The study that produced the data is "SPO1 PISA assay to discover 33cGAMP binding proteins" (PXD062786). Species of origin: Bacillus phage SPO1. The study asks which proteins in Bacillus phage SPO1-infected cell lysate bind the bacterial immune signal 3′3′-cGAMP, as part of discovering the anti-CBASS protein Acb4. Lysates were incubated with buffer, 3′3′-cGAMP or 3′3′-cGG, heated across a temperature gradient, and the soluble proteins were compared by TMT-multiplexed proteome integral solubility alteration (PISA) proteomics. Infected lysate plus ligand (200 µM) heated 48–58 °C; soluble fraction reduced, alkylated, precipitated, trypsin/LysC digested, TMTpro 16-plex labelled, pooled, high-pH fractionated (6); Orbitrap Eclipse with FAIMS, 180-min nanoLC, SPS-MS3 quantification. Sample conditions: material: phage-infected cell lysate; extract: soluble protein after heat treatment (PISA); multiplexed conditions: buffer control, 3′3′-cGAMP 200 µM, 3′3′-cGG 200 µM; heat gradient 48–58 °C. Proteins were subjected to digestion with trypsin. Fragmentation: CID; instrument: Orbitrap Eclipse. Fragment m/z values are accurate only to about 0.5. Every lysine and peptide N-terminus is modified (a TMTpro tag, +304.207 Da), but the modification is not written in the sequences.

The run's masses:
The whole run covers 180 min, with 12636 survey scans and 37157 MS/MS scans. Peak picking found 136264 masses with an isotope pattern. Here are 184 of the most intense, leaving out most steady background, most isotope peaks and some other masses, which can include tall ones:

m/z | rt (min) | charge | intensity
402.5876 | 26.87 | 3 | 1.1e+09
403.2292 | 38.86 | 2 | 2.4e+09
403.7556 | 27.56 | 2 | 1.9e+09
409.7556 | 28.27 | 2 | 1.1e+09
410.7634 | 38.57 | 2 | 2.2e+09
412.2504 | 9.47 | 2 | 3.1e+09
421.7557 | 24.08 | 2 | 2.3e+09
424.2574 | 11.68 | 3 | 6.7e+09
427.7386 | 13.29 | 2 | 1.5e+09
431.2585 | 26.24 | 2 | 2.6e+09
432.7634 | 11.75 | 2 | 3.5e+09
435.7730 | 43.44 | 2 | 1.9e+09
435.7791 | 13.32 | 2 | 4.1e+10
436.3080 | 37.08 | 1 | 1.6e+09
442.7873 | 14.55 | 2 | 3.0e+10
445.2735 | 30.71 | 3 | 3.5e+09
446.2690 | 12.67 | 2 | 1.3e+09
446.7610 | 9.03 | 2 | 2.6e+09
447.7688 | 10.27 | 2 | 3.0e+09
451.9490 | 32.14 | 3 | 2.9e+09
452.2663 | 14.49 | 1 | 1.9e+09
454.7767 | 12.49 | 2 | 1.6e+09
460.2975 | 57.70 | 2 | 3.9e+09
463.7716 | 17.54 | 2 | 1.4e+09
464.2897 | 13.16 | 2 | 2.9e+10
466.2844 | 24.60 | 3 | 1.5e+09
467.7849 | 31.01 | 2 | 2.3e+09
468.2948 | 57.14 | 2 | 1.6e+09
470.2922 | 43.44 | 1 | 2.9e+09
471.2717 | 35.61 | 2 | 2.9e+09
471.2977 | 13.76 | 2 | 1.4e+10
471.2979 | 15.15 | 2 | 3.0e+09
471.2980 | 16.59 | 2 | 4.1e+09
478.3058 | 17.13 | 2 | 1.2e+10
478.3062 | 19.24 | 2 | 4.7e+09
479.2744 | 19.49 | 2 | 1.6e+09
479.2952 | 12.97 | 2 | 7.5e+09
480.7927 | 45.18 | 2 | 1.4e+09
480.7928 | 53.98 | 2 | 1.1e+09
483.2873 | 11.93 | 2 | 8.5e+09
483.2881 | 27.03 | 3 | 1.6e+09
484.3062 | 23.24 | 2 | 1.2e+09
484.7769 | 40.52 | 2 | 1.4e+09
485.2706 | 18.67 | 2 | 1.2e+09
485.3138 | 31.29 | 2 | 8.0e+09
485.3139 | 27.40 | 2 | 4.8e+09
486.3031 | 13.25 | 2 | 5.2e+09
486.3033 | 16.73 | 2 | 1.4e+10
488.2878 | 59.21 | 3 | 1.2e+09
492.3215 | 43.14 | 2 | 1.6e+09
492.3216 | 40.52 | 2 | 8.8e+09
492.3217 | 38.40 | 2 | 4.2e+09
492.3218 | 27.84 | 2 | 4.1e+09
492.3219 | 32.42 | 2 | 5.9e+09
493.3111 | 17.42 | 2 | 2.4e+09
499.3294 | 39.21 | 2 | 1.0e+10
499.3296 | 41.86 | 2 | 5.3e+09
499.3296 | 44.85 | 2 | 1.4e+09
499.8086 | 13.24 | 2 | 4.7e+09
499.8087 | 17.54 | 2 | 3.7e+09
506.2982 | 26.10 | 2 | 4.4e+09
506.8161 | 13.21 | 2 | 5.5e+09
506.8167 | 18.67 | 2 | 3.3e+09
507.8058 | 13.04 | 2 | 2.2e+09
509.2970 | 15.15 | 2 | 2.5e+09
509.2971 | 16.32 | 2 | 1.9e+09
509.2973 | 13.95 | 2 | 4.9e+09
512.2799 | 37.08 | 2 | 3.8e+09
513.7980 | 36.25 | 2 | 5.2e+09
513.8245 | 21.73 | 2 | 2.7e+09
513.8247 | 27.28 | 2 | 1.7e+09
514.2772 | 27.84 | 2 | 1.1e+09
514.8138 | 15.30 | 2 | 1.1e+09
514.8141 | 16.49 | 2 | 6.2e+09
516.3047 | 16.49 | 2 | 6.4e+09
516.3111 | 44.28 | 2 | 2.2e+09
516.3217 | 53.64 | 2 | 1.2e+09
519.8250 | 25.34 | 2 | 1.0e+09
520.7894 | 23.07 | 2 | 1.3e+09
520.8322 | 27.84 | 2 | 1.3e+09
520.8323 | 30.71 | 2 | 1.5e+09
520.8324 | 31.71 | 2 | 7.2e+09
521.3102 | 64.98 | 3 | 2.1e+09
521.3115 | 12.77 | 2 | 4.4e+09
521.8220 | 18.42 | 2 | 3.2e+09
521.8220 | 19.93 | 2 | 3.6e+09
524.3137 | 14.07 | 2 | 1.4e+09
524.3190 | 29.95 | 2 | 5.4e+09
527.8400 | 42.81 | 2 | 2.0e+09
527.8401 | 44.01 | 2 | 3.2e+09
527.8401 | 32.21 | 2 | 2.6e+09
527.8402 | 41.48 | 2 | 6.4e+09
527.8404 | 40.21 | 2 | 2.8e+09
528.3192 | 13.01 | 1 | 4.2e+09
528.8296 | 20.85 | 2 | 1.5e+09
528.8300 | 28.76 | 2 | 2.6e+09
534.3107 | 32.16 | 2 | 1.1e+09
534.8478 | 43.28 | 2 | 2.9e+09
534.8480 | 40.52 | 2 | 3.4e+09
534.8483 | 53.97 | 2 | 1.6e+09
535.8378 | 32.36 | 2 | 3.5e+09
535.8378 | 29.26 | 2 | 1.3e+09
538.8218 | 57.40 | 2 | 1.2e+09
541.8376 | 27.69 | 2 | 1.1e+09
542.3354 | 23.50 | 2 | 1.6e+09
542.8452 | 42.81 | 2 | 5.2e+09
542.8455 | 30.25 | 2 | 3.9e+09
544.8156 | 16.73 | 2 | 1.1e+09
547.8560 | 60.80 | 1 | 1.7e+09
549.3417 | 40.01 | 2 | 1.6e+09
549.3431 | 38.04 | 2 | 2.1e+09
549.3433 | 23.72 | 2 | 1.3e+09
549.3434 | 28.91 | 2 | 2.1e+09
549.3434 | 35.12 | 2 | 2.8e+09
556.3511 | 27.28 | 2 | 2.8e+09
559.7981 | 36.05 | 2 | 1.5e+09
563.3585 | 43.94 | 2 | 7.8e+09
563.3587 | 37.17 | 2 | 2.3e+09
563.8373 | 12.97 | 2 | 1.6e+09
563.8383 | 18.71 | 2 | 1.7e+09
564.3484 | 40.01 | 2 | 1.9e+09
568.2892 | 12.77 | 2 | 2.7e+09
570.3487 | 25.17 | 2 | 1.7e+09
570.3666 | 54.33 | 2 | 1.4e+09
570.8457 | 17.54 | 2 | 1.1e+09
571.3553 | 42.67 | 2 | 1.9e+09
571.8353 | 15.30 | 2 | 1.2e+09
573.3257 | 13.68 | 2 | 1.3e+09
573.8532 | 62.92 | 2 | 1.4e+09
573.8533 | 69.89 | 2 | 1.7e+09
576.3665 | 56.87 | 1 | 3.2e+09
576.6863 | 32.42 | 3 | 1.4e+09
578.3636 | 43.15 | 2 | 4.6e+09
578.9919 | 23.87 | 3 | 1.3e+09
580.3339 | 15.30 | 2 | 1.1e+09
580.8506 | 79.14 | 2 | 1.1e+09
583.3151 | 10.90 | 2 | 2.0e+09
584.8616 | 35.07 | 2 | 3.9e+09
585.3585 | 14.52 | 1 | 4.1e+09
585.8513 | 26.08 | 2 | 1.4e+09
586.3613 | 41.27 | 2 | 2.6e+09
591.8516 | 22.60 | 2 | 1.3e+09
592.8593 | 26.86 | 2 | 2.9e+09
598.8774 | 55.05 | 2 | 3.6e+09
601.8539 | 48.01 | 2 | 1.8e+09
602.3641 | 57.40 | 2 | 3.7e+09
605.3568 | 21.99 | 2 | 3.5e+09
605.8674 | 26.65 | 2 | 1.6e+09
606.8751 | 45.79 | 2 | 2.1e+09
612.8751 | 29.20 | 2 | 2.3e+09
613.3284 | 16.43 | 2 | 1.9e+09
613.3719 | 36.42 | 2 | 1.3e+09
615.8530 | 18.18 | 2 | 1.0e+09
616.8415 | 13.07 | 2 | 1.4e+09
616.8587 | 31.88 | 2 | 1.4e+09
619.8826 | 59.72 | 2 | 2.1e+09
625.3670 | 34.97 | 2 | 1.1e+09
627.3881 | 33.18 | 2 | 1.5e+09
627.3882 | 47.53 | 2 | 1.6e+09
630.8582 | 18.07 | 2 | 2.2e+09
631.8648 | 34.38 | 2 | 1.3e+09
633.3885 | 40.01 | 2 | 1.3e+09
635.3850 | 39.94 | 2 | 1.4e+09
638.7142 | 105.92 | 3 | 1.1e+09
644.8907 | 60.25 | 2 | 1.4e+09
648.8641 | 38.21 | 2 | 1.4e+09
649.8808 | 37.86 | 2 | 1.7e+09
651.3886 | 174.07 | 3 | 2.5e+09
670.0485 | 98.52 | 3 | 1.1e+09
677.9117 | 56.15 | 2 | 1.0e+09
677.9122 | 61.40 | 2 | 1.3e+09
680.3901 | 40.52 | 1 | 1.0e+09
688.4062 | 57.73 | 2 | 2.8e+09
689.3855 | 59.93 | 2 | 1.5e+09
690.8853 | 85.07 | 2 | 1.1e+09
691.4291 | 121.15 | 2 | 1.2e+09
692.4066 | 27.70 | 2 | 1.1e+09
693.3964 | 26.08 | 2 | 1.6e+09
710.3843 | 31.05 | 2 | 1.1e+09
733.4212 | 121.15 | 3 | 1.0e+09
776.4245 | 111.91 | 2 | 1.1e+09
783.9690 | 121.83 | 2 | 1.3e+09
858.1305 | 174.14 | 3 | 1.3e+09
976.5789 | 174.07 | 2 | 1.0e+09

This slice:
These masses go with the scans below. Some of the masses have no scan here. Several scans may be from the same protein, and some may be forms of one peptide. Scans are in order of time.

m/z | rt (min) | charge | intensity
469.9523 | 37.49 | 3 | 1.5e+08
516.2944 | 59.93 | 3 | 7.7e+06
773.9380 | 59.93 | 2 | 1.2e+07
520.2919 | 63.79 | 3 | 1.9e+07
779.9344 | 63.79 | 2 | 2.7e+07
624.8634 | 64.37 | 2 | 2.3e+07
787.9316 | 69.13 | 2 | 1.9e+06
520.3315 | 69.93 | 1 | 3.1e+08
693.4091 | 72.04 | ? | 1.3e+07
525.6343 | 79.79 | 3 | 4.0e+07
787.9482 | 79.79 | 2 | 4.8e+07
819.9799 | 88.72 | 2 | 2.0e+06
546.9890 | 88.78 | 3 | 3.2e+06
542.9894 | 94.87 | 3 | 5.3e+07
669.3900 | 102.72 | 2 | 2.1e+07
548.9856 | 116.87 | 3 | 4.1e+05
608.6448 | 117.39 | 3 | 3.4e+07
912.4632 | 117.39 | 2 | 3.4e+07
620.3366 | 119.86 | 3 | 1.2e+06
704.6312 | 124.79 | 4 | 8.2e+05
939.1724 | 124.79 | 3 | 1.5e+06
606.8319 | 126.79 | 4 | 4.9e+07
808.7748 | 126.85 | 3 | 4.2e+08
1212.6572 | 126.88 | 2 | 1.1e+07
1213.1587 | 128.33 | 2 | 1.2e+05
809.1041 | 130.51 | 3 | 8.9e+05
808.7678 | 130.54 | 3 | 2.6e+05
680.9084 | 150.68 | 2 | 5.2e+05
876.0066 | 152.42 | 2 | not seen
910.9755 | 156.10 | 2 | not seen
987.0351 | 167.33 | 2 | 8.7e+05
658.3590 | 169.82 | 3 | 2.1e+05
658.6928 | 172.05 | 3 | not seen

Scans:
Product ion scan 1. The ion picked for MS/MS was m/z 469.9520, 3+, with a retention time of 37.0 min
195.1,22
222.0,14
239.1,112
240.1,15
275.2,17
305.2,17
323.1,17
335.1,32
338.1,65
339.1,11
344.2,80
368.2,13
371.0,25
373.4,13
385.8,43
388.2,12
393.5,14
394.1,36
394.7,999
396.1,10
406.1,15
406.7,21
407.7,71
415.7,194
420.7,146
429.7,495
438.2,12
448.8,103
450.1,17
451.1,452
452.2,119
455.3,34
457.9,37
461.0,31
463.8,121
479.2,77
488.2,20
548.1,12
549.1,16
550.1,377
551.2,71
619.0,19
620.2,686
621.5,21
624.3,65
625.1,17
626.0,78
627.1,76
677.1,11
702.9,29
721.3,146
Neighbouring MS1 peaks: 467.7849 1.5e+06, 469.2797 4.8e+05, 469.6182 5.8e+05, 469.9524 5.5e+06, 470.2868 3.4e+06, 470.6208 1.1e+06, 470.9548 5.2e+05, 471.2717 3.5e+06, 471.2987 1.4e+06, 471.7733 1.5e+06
Putative peptide: TVDTHVK
Probability correct: 99%
Peak identities: 451.1: y1, 550.1: y2, 344.2: y3++, 394.7: y4++, 620.2: b3, 721.3: b4, 429.7: b5++, 479.2: b6++, 420.7: b5-H2O++, 463.8: parent-H2O+++, 551.2: y2 isotope

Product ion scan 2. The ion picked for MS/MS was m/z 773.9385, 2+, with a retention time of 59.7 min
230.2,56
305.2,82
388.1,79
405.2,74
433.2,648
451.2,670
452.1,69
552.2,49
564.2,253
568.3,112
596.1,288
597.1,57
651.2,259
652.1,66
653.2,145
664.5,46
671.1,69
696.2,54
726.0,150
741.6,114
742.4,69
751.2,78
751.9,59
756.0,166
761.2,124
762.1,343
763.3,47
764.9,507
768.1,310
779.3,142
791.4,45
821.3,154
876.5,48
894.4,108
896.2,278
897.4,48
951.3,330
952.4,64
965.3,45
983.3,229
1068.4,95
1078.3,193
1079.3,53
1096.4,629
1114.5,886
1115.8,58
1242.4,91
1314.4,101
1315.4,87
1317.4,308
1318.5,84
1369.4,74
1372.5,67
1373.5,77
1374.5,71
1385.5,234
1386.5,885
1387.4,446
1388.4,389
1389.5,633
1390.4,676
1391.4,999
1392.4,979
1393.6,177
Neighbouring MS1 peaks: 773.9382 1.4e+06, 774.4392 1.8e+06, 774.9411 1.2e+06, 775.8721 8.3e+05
Putative peptide: QYGDQSLK
Probability correct: 99%
Peak identities: 451.2: y1, 564.2: y2, 651.2: y3, 779.3: y4, 894.4: y5, 951.3: y6, 1114.5: y7, 596.1: b2, 653.2: b3, 768.1: b4, 896.2: b5, 983.3: b6, 1096.4: b7, 761.2: y4-H2O, 876.5: y5-H2O, 751.2: b4-NH3, 965.3: b6-H2O, 1078.3: b7-H2O, 405.2: a1, 568.3: a2, 1068.4: a7, 433.2: b1 or y1-H2O, 764.9: parent-H2O++, 452.1: y1 isotope, 597.1: b2 isotope, 652.1: y3 isotope, 897.4: b5 isotope, 952.4: y6 isotope

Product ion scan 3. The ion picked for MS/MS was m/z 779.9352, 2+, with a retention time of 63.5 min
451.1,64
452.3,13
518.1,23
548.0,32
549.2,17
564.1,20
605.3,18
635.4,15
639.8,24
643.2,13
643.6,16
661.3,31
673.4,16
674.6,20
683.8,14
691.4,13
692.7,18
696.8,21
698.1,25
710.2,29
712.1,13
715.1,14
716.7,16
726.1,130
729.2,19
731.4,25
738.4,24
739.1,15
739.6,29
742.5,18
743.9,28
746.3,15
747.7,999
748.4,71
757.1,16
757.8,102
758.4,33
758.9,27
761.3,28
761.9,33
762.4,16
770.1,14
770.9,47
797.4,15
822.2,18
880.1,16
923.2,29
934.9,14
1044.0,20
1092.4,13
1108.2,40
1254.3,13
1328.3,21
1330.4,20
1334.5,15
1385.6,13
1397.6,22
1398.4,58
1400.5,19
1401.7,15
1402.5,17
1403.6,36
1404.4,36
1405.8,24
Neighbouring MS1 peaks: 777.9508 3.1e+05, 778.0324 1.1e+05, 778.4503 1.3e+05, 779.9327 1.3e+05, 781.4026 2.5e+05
Putative peptide: TM(ox)SPEELK
Probability correct: 90%
Peak identities: 451.1: y1, 564.1: y2, 1108.2: b7, 452.3: y1 isotope

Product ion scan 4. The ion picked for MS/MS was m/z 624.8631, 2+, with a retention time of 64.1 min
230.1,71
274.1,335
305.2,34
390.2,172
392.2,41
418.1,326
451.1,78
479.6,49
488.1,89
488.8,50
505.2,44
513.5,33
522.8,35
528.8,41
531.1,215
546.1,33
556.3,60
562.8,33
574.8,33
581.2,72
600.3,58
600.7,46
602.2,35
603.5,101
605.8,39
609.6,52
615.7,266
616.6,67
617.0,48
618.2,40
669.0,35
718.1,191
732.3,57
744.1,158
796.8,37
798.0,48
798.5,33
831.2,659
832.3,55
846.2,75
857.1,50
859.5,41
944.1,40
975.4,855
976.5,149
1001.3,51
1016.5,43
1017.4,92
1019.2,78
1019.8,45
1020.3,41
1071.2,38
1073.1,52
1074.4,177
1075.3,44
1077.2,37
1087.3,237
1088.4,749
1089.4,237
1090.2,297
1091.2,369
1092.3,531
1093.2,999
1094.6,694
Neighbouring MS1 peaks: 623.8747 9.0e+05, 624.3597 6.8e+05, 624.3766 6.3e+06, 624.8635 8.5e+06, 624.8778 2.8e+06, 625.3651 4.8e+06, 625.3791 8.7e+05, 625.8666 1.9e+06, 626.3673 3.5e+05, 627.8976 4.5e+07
Putative peptide: ILSNNEVR
Probability correct: 98%
Peak identities: 274.1: y2, 718.1: y6, 831.2: y7, 418.1: b1, 531.1: b2, 618.2: b3, 732.3: b4, 846.2: b5, 975.4: b6, 1074.4: b7, 600.3: b3-H2O, 390.2: a1, 615.7: parent-H2O++, 832.3: y7 isotope, 976.5: b6 isotope, 1075.3: b7 isotope

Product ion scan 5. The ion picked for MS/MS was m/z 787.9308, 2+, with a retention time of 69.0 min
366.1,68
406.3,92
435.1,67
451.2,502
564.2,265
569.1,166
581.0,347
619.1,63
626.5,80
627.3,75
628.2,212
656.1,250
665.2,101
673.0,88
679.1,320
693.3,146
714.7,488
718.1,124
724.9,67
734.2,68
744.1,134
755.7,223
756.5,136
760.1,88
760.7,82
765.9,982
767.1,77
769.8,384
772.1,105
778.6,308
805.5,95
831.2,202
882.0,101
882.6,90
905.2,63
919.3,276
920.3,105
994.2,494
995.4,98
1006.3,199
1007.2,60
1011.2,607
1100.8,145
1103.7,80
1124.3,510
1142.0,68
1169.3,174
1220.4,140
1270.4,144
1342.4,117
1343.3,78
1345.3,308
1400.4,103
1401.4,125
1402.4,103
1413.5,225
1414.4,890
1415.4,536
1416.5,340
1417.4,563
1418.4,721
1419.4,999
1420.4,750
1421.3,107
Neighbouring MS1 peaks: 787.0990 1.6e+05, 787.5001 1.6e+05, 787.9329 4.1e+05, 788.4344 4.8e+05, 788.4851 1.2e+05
Compared with scan 3, this peptide measures about 15.99 Da heavier. Recurring here: scan 3's y1 and y2. Shifted by that mass: that scan's b7 to 1124.3.
Putative peptide: TM(diox)SPEELK
Probability correct: 90%
Peak identities: 451.2: y1, 564.2: y2, 693.3: y3, 919.3: y5, 1006.3: y6, 569.1: b2, 656.1: b3, 1011.2: b6, 1124.3: b7, 628.2: a3, 778.6: parent-H2O++, 920.3: y5 isotope, 1007.2: y6 isotope

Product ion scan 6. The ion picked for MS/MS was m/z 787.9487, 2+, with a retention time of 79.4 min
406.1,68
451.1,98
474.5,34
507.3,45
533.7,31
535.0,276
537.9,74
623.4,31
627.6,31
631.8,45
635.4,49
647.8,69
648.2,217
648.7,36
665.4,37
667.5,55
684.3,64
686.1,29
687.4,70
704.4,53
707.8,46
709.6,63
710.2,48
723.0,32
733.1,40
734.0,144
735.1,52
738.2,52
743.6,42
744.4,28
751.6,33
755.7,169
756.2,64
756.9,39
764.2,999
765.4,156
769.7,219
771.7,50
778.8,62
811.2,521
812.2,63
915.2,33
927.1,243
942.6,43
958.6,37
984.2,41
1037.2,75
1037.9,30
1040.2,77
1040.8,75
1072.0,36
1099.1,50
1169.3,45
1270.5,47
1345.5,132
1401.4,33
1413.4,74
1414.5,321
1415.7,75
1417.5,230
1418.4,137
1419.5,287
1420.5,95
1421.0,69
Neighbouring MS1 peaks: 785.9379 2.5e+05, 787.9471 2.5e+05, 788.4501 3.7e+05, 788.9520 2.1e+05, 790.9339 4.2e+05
Putative peptide: TELYPESK
Probability correct: 99%
Peak identities: 451.1: y1, 764.2: y4, 927.1: y5, 1169.3: y7, 406.1: b1, 535.0: b2, 648.2: b3, 811.2: b4, 1037.2: b6, 765.4: y4 isotope, 812.2: b4 isotope

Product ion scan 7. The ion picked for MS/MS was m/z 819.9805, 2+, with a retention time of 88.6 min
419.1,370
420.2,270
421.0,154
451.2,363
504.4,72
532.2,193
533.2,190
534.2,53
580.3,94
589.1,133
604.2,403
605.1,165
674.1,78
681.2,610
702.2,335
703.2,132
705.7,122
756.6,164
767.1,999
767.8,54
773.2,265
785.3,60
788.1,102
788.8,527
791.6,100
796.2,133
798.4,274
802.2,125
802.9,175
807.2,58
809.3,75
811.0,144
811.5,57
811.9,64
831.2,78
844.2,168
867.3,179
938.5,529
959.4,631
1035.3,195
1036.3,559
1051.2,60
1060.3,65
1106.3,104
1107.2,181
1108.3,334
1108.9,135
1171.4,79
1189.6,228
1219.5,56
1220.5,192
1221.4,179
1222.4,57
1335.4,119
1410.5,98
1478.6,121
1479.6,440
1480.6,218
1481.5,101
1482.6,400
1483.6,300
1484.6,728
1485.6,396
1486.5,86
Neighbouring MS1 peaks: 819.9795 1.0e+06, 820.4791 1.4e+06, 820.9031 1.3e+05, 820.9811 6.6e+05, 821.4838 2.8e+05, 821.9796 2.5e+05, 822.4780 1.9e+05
Putative peptide: DIAPEGSTLK
Probability correct: 90%
Peak identities: 451.2: y1, 809.3: y5, 938.5: y6, 1219.5: y9, 420.2: b1, 533.2: b2, 604.2: b3, 1171.4: b9-NH3, 811.0: parent-H2O++, 534.2: b2 isotope, 605.1: b3 isotope

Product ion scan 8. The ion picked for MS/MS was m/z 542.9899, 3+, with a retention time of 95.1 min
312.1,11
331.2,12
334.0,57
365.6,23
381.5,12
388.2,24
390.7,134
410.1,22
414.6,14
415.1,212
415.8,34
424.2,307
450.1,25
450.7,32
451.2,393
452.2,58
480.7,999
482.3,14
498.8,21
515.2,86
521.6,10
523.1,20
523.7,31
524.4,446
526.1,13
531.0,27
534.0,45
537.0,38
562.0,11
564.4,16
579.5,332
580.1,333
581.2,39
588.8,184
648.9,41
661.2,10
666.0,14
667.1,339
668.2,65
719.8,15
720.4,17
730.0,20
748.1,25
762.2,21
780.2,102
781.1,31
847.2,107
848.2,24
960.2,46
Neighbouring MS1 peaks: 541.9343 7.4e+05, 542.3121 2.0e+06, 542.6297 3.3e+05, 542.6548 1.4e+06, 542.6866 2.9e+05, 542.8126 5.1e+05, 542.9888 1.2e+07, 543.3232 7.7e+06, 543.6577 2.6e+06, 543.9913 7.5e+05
Putative peptide: EVQSVISEK
Probability correct: 99%
Peak identities: 451.2: y1, 580.1: y2, 667.1: y3, 334.0: y3++, 780.2: y4, 390.7: y4++, 748.1: b4, 847.2: b5, 424.2: b5++, 480.7: b6++, 524.4: b7++, 588.8: b8++, 762.2: y4-H2O, 365.6: b4-H2O++, 415.1: b5-H2O++, 579.5: b8-H2O++, 515.2: b7-H2O++ or b2-H2O, 452.2: y1 isotope, 581.2: y2 isotope, 668.2: y3 isotope, 781.1: y4 isotope, 848.2: b5 isotope

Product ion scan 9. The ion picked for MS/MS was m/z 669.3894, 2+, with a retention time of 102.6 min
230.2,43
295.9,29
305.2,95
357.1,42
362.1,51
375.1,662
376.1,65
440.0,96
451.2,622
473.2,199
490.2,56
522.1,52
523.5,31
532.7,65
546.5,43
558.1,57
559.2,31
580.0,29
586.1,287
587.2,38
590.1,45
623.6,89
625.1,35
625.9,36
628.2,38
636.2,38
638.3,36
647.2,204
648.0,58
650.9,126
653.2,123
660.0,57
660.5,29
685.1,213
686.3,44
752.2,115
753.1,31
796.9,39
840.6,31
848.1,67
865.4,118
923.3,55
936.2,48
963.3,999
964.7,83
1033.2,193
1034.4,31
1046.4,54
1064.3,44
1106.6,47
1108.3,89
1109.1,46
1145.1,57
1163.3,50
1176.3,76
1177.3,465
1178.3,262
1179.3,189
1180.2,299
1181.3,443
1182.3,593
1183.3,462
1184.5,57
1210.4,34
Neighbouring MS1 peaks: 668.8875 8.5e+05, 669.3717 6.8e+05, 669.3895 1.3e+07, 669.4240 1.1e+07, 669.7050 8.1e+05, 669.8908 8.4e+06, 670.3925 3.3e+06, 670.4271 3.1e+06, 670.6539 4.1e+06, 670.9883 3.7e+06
Putative peptide: PAIVYDTVR
Probability correct: 99%
Peak identities: 375.1: y3, 490.2: y4, 653.2: y5, 752.2: y6, 865.4: y7, 473.2: b2, 586.1: b3, 963.3: b6, 1064.3: b7, 357.1: y3-H2O, 1046.4: b7-H2O, 376.1: y3 isotope, 587.2: b3 isotope, 753.1: y6 isotope

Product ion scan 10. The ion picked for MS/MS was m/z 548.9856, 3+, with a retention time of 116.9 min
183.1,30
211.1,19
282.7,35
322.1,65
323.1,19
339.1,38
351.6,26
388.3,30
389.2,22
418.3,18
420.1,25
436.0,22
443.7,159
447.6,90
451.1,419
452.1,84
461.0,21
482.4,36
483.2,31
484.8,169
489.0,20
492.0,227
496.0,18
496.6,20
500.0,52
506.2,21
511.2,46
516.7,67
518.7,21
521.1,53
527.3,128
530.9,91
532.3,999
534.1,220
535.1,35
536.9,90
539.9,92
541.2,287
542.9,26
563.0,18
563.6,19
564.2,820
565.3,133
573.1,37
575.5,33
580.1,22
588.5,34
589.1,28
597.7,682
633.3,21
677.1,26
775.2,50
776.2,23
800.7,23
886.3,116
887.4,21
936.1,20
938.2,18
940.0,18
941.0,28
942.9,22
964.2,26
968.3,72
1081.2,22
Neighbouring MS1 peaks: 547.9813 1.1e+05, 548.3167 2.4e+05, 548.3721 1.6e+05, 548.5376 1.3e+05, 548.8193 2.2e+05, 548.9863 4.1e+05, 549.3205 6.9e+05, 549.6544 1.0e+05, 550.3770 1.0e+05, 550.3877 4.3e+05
Putative peptide: SFGENEILK
Probability correct: 90%
Peak identities: 451.1: y1, 564.2: y2, 282.7: y2++, 339.1: y3++, 420.1: b5++, 968.3: b6, 484.8: b6++, 541.2: b7++, 597.7: b8++, 521.1: b2-H2O, 532.3: b7-H2O++, 511.2: a2, 452.1: y1 isotope, 565.3: y2 isotope

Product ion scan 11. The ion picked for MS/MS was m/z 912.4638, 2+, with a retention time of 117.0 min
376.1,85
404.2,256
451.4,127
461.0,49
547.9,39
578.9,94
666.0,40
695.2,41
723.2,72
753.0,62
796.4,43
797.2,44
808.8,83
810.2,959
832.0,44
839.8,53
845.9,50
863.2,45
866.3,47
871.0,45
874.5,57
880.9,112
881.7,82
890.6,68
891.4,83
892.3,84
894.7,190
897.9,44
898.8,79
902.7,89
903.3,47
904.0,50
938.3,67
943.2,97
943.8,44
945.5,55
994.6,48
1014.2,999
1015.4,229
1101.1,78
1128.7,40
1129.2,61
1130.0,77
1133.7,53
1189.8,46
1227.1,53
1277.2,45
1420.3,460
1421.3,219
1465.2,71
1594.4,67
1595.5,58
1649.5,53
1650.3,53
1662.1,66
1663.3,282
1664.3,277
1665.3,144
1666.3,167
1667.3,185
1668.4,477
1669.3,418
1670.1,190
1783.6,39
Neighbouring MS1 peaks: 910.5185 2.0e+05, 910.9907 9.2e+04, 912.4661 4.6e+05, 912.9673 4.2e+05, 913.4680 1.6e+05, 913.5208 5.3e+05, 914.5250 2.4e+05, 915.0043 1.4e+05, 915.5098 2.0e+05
Putative peptide: VGSFDAGYGSGYLAR
Probability correct: 99%
Peak identities: 578.9: y5, 666.0: y6, 723.2: y7, 943.2: y9, 1014.2: y10, 1129.2: y11, 1420.3: y14, 404.2: b1, 461.0: b2, 547.9: b3, 695.2: b4, 810.2: b5, 938.3: b7, 1649.5: b14, 863.2: b6-H2O, 376.1: a1, 903.3: parent-H2O++, 1015.4: y10 isotope, 1421.3: y14 isotope, 1650.3: b14 isotope

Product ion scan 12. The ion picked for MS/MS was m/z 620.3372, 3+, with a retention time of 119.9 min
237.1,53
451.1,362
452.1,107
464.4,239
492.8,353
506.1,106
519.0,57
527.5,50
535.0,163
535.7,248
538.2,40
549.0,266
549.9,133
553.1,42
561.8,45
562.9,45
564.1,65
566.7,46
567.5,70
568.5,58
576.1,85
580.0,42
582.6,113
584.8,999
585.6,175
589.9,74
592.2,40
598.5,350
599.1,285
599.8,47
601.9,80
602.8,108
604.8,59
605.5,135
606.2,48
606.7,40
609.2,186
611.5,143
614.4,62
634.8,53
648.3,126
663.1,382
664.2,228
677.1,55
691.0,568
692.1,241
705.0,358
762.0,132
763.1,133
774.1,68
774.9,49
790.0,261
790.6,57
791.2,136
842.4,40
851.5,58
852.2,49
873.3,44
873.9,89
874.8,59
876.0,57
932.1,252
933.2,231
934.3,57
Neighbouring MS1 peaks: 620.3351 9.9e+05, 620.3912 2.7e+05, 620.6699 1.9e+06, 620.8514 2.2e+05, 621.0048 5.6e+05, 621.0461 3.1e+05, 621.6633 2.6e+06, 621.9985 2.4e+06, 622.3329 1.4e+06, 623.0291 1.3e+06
Putative peptide: EAADVHGLVPDYLR
Probability correct: 99%
Peak identities: 451.1: y3, 663.1: y5, 762.0: y6, 932.1: y8, 535.0: y9++, 584.8: y10++, 576.1: b3, 691.0: b4, 790.0: b5, 492.8: b7++, 549.0: b8++, 598.5: b9++, 705.0: b11++, 452.1: y3 isotope, 692.1: b4 isotope

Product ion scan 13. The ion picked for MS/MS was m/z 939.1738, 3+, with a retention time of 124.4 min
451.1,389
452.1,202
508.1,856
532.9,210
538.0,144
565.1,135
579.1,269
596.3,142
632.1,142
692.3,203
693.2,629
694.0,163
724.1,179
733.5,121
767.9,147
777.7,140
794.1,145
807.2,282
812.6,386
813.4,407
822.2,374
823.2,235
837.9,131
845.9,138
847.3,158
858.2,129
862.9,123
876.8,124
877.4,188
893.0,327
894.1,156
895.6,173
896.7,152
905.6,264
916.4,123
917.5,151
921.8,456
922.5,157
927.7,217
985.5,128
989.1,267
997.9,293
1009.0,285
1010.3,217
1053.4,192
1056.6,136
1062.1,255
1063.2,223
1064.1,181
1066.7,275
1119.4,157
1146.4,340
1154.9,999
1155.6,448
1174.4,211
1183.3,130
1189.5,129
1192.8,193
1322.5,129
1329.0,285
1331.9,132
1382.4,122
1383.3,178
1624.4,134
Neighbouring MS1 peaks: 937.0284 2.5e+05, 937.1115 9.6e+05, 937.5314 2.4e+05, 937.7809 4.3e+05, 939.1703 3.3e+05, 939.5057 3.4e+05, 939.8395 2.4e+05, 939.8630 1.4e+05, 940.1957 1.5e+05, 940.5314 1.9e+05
Putative peptide: EVTVLYGSQTGNAQGLAENAGK
Probability correct: 99%
Peak identities: 451.1: y1, 508.1: y2, 579.1: y3, 693.2: y4, 822.2: y5, 596.3: y9++, 767.9: y13++, 985.5: y17++, 777.7: b12++, 813.4: b13++, 876.8: b14++, 905.6: b15++, 1062.1: b18++, 1119.4: b19++, 1154.9: b20++, 1183.3: b21++, 1174.4: y9-NH3 or b21-H2O++, 694.0: y4 isotope, 823.2: y5 isotope

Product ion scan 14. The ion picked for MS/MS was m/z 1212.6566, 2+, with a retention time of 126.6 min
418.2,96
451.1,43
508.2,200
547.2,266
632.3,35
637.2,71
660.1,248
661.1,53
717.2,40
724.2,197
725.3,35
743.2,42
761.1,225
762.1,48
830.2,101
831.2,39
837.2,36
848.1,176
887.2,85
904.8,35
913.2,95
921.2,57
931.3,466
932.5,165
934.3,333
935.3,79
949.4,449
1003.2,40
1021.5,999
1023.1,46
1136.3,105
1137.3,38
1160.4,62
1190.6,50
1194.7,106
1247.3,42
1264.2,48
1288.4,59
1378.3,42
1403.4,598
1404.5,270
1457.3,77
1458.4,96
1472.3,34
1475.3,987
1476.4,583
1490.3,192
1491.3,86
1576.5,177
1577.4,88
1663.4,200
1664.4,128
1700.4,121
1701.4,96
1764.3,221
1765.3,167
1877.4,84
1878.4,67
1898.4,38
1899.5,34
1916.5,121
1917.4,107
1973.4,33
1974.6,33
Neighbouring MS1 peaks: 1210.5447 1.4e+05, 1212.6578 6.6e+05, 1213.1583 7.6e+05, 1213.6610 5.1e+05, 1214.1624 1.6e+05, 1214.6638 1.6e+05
Putative peptide: LEITSTPNQDSPLSEGK
Probability correct: 99%
Peak identities: 451.1: y1, 508.2: y2, 637.2: y3, 724.2: y4, 837.2: y5, 934.3: y6, 1021.5: y7, 1136.3: y8, 1264.2: y9, 1378.3: y10, 1475.3: y11, 1576.5: y12, 1663.4: y13, 418.2: b1, 547.2: b2, 660.1: b3, 761.1: b4, 848.1: b5, 949.4: b6, 1160.4: b8, 1288.4: b9, 1403.4: b10, 1490.3: b11, 1003.2: y7-H2O, 1247.3: y9-NH3, 1457.3: y11-H2O, 1458.4: y11-NH3, 743.2: b4-H2O, 830.2: b5-H2O, 931.3: b6-H2O, 1472.3: b11-H2O, 632.3: a3, 921.2: a6, 661.1: b3 isotope, 725.3: y4 isotope, 762.1: b4 isotope, 831.2: b5-H2O isotope, 932.5: b6-H2O isotope, 935.3: y6 isotope, 1137.3: y8 isotope, 1404.5: b10 isotope, 1476.4: y11 isotope, 1491.3: b11 isotope, 1577.4: y12 isotope, 1664.4: y13 isotope

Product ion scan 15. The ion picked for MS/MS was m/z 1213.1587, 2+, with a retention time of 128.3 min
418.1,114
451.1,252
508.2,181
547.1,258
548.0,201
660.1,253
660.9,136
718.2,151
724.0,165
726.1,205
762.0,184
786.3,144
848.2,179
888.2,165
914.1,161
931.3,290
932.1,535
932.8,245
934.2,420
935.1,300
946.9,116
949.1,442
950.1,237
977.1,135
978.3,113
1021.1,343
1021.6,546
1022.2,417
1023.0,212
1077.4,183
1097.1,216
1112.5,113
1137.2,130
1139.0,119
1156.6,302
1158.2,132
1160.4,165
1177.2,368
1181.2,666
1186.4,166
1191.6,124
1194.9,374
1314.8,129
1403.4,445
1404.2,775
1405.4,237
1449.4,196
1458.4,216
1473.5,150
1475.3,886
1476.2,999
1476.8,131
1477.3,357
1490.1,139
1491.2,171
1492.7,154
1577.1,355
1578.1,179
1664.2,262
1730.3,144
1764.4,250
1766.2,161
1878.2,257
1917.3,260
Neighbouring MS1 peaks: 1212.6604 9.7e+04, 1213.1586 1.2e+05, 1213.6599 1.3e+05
Putative peptide: LEITSTPNQDSPLSEGK picked at isotope +1
Probability correct: 99%
Peak identities: 451.1: y1, 508.2: y2, 934.2: y6, 1021.6: y7, 1475.3: y11, 418.1: b1, 547.1: b2, 660.1: b3, 848.2: b5, 949.1: b6, 1160.4: b8, 1403.4: b10, 931.3: b6-H2O, 1473.5: b11-NH3, 935.1: y6 isotope, 950.1: b6 isotope, 1476.2: y11 isotope

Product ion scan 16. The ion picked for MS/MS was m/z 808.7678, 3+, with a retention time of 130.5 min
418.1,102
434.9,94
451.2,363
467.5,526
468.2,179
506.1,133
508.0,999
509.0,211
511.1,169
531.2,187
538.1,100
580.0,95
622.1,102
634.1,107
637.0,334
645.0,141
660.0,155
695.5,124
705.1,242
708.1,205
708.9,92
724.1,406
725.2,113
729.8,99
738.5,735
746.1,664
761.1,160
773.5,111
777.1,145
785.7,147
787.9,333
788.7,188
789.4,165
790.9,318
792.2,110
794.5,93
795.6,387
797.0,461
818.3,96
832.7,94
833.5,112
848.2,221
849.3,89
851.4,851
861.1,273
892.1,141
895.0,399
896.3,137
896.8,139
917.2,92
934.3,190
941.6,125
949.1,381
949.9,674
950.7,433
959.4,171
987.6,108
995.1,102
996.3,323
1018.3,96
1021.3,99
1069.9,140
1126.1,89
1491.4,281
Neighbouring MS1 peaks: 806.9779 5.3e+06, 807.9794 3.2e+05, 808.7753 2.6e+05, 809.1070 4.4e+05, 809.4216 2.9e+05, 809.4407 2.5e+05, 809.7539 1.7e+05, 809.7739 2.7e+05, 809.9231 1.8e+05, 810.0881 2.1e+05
The same neutral mass as scan 14, at another charge, but 4 min later. Recurring here: scan 14's b5, b6, y1, y2, y3, y4, y6 and y7.
Putative peptide: LEITSTPNQDSPLSEGK
Probability correct: 90%
Peak identities: 451.2: y1, 508.0: y2, 637.0: y3, 724.1: y4, 934.3: y6, 467.5: y6++, 1021.3: y7, 511.1: y7++, 738.5: y11++, 832.7: y13++, 418.1: b1, 660.0: b3, 761.1: b4, 848.2: b5, 949.1: b6, 645.0: b9++, 746.1: b11++, 794.5: b12++, 851.4: b13++, 987.6: b16++, 917.2: y6-NH3, 949.9: b15-H2O++, 509.0: y2 isotope, 725.2: y4 isotope, 849.3: b5 isotope

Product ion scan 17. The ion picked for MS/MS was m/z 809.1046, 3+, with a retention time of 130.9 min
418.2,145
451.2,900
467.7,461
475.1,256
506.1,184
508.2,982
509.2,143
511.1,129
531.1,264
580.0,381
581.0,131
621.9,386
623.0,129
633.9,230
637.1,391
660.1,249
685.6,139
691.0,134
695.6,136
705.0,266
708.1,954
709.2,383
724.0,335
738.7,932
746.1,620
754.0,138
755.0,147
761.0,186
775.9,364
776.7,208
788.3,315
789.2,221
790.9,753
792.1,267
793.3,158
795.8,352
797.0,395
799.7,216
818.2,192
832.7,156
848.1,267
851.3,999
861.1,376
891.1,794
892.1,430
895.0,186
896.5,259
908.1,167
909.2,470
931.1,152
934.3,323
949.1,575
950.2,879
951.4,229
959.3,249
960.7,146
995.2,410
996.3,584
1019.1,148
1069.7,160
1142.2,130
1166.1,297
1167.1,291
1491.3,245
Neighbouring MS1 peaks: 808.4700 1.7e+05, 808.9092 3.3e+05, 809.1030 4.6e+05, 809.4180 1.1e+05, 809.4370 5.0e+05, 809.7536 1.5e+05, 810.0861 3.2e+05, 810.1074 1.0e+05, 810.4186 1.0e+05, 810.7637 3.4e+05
Against scan 14, this peptide measures about 0.99 Da heavier. The peaks in common include that scan's b1, b3, b5, y1, y2, y3, y4 and y6.
Putative peptide: LEITSTPN(deam)QDSPLSEGK
Probability correct: 60%
Alternative assignments: LEITSTPNQ(deam)DSPLSEGK, probability 25%
Peak identities (first sequence): 451.2: y1, 508.2: y2, 637.1: y3, 724.0: y4, 934.3: y6, 467.7: y6++, 511.1: y7++, 738.7: y11++, 832.7: y13++, 418.2: b1, 660.1: b3, 848.1: b5, 746.1: b11++, 851.3: b13++, 895.0: b14++, 959.3: b15++, 509.2: y2 isotope

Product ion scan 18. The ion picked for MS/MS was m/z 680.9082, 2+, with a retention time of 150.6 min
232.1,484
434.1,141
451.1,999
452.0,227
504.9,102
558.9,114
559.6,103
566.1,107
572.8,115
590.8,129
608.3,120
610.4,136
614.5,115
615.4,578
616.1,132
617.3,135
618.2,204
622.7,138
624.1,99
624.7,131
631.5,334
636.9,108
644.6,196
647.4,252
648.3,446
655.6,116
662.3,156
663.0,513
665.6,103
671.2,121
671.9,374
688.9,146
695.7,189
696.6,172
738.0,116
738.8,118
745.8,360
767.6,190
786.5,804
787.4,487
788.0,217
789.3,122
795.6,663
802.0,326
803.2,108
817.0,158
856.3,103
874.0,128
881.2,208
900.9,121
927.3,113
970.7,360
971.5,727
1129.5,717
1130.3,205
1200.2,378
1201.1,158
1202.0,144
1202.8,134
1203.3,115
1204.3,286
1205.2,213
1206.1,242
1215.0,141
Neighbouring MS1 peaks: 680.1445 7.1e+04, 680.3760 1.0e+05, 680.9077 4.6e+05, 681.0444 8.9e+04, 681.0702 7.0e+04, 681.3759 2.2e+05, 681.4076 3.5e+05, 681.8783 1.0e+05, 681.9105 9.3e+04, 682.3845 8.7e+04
Putative peptide: EALAVLIDGR
Probability correct: 90%
Peak identities: 232.1: y2, 856.3: y8, 927.3: y9, 434.1: b1, 504.9: b2, 618.2: b3, 1129.5: b8, 671.2: b4-H2O, 671.9: parent-H2O++, 1130.3: b8 isotope

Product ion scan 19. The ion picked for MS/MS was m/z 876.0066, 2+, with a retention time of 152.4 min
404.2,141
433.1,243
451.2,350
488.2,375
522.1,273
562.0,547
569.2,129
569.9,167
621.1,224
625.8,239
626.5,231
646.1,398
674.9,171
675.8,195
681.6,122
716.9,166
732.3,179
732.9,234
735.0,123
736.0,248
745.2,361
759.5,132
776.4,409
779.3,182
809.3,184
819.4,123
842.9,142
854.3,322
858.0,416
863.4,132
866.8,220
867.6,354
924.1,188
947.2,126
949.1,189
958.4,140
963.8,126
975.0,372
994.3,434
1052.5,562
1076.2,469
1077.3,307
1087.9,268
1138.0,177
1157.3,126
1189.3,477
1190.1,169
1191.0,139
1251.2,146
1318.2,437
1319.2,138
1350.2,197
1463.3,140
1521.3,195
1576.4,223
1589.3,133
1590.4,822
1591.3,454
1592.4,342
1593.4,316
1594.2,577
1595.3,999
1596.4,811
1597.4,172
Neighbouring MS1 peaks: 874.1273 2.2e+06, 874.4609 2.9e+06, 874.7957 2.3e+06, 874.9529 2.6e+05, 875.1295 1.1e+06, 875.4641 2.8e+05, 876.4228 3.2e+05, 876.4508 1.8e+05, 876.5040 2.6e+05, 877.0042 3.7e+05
Putative peptide: QELGNEYIVILR
Probability correct: 95%
Peak identities: 776.4: y6, 1076.2: y9, 1189.3: y10, 1318.2: y11, 433.1: b1, 562.0: b2, 674.9: b3, 732.3: b4, 975.0: b6, 1251.2: b8, 947.2: a6, 866.8: parent-H2O++, 867.6: parent-NH3++, 1077.3: y9 isotope, 1319.2: y11 isotope

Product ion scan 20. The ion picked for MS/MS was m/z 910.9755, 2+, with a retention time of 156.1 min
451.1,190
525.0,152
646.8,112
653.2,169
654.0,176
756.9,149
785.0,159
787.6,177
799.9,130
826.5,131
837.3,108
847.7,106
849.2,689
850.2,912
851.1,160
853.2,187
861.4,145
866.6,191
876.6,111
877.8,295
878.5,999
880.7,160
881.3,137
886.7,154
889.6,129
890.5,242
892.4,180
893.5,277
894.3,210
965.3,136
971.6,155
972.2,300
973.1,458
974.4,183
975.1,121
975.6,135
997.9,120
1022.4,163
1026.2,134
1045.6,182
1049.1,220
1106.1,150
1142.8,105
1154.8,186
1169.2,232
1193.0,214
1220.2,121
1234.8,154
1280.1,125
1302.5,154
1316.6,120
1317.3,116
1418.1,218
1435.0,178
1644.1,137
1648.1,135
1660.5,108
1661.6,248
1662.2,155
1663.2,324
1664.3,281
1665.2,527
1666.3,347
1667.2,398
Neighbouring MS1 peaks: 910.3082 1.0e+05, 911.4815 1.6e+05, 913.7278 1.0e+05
Putative peptide: GYQFGDGIYEVIR
Probability correct: 90%
Peak identities: 849.2: y7, 653.2: b3, 972.2: b6

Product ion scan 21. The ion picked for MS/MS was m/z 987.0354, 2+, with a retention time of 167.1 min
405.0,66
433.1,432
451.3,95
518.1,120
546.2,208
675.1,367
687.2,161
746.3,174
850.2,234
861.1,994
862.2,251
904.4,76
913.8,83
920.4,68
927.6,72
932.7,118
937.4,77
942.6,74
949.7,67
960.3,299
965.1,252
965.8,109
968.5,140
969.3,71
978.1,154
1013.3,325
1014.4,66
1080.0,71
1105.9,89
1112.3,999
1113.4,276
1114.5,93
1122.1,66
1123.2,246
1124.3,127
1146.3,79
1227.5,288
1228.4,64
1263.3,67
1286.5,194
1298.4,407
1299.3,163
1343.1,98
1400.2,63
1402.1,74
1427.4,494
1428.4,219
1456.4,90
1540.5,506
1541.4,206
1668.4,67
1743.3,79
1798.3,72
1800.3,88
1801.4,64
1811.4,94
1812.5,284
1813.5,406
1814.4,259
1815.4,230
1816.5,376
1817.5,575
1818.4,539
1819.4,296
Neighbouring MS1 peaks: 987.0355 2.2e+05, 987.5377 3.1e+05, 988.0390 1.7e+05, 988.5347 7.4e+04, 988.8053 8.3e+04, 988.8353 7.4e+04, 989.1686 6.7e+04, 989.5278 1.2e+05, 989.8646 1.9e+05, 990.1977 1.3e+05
Putative peptide: QIEADVYYGIQTLR
Probability correct: 99%
Peak identities: 687.2: y6, 850.2: y7, 1013.3: y8, 1112.3: y9, 1227.5: y10, 1298.4: y11, 1427.4: y12, 1540.5: y13, 433.1: b1, 546.2: b2, 675.1: b3, 746.3: b4, 861.1: b5, 960.3: b6, 1123.2: b7, 1286.5: b8, 1456.4: b10, 405.0: a1, 518.1: a2, 978.1: parent-H2O++, 862.2: b5 isotope, 1014.4: y8 isotope, 1113.4: y9 isotope, 1124.3: b7 isotope, 1228.4: y10 isotope, 1299.3: y11 isotope, 1428.4: y12 isotope, 1541.4: y13 isotope

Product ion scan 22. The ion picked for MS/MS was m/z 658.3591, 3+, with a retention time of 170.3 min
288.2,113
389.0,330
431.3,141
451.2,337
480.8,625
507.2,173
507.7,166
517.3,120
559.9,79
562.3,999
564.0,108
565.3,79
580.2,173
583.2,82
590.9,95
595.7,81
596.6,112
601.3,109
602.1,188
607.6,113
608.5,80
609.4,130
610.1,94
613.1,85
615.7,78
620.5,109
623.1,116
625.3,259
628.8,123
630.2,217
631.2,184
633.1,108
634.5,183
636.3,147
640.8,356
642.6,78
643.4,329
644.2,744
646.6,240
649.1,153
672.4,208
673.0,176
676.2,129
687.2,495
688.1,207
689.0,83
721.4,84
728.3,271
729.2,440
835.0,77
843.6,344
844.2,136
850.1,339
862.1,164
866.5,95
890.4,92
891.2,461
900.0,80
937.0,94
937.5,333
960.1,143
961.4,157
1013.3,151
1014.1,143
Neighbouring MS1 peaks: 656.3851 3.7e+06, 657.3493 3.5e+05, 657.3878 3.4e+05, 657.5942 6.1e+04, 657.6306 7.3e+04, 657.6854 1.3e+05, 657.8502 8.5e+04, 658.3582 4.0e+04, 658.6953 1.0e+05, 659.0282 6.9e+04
Same neutral mass as scan 21, in a different charge state, but 3 min later. Recurring here: that scan's y6, y7 and y8.
Putative peptide: QIEADVYYGIQTLR
Probability correct: 99%
Peak identities: 288.2: y2, 389.0: y3, 517.3: y4, 630.2: y5, 687.2: y6, 850.1: y7, 1013.3: y8, 507.2: y8++, 562.3: b7++, 644.2: b8++, 672.4: b9++, 843.6: b12++, 900.0: b13++, 728.3: b4-H2O, 844.2: b5-NH3, 729.2: b10++ or b4-NH3, 688.1: y6 isotope

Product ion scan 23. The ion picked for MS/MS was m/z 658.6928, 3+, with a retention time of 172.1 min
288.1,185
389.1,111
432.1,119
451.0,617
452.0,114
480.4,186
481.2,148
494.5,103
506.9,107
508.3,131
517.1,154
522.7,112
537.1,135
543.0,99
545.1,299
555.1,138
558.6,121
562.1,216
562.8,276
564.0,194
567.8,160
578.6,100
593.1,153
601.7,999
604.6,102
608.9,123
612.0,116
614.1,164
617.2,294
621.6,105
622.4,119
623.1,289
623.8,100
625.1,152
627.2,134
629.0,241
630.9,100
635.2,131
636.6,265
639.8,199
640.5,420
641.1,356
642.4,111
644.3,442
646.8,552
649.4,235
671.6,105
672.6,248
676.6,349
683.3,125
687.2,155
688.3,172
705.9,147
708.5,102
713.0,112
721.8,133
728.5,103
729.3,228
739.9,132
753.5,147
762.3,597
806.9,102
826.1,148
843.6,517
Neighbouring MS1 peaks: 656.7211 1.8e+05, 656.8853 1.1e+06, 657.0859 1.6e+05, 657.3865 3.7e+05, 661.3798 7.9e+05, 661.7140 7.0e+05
Putative peptide: QIEADVYYGIQTLR picked at isotope +1
Probability correct: 80%
Alternative assignments: Q(deam)IEADVYYGIQTLR, probability 15%
The extra dalton could be deamidation or an isotope peak.
Peak identities (first sequence): 288.1: y2, 389.1: y3, 517.1: y4, 687.2: y6, 644.3: b8++, 672.6: b9++, 843.6: b12++

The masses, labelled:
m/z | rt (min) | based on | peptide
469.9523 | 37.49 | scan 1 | TVDTHVK
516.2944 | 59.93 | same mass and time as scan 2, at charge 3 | QYGDQSLK
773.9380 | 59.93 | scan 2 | QYGDQSLK
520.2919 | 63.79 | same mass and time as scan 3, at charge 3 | TM(ox)SPEELK
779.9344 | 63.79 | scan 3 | TM(ox)SPEELK
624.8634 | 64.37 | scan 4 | ILSNNEVR
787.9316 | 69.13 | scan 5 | TM(diox)SPEELK
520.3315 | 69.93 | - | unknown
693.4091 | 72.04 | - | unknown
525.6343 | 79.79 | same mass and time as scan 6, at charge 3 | TELYPESK
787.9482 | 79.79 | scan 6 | TELYPESK
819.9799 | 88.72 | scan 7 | DIAPEGSTLK
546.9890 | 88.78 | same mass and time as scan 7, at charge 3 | DIAPEGSTLK
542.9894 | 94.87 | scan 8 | EVQSVISEK
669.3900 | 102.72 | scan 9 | PAIVYDTVR
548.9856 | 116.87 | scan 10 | SFGENEILK
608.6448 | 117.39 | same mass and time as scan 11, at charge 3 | VGSFDAGYGSGYLAR
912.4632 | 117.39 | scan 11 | VGSFDAGYGSGYLAR
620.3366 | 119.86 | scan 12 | EAADVHGLVPDYLR
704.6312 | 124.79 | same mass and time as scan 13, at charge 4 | EVTVLYGSQTGNAQGLAENAGK
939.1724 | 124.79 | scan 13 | EVTVLYGSQTGNAQGLAENAGK
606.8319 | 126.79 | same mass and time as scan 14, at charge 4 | LEITSTPNQDSPLSEGK
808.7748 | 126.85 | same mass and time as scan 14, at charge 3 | LEITSTPNQDSPLSEGK
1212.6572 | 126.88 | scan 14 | LEITSTPNQDSPLSEGK
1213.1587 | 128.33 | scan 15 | LEITSTPNQDSPLSEGK picked at isotope +1
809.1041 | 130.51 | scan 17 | LEITSTPN(deam)QDSPLSEGK (uncertain)
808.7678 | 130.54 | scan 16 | LEITSTPNQDSPLSEGK
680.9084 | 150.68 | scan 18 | EALAVLIDGR
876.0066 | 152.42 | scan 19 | QELGNEYIVILR
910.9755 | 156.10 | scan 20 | GYQFGDGIYEVIR
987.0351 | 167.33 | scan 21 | QIEADVYYGIQTLR
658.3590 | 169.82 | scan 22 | QIEADVYYGIQTLR
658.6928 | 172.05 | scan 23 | QIEADVYYGIQTLR picked at isotope +1 (uncertain)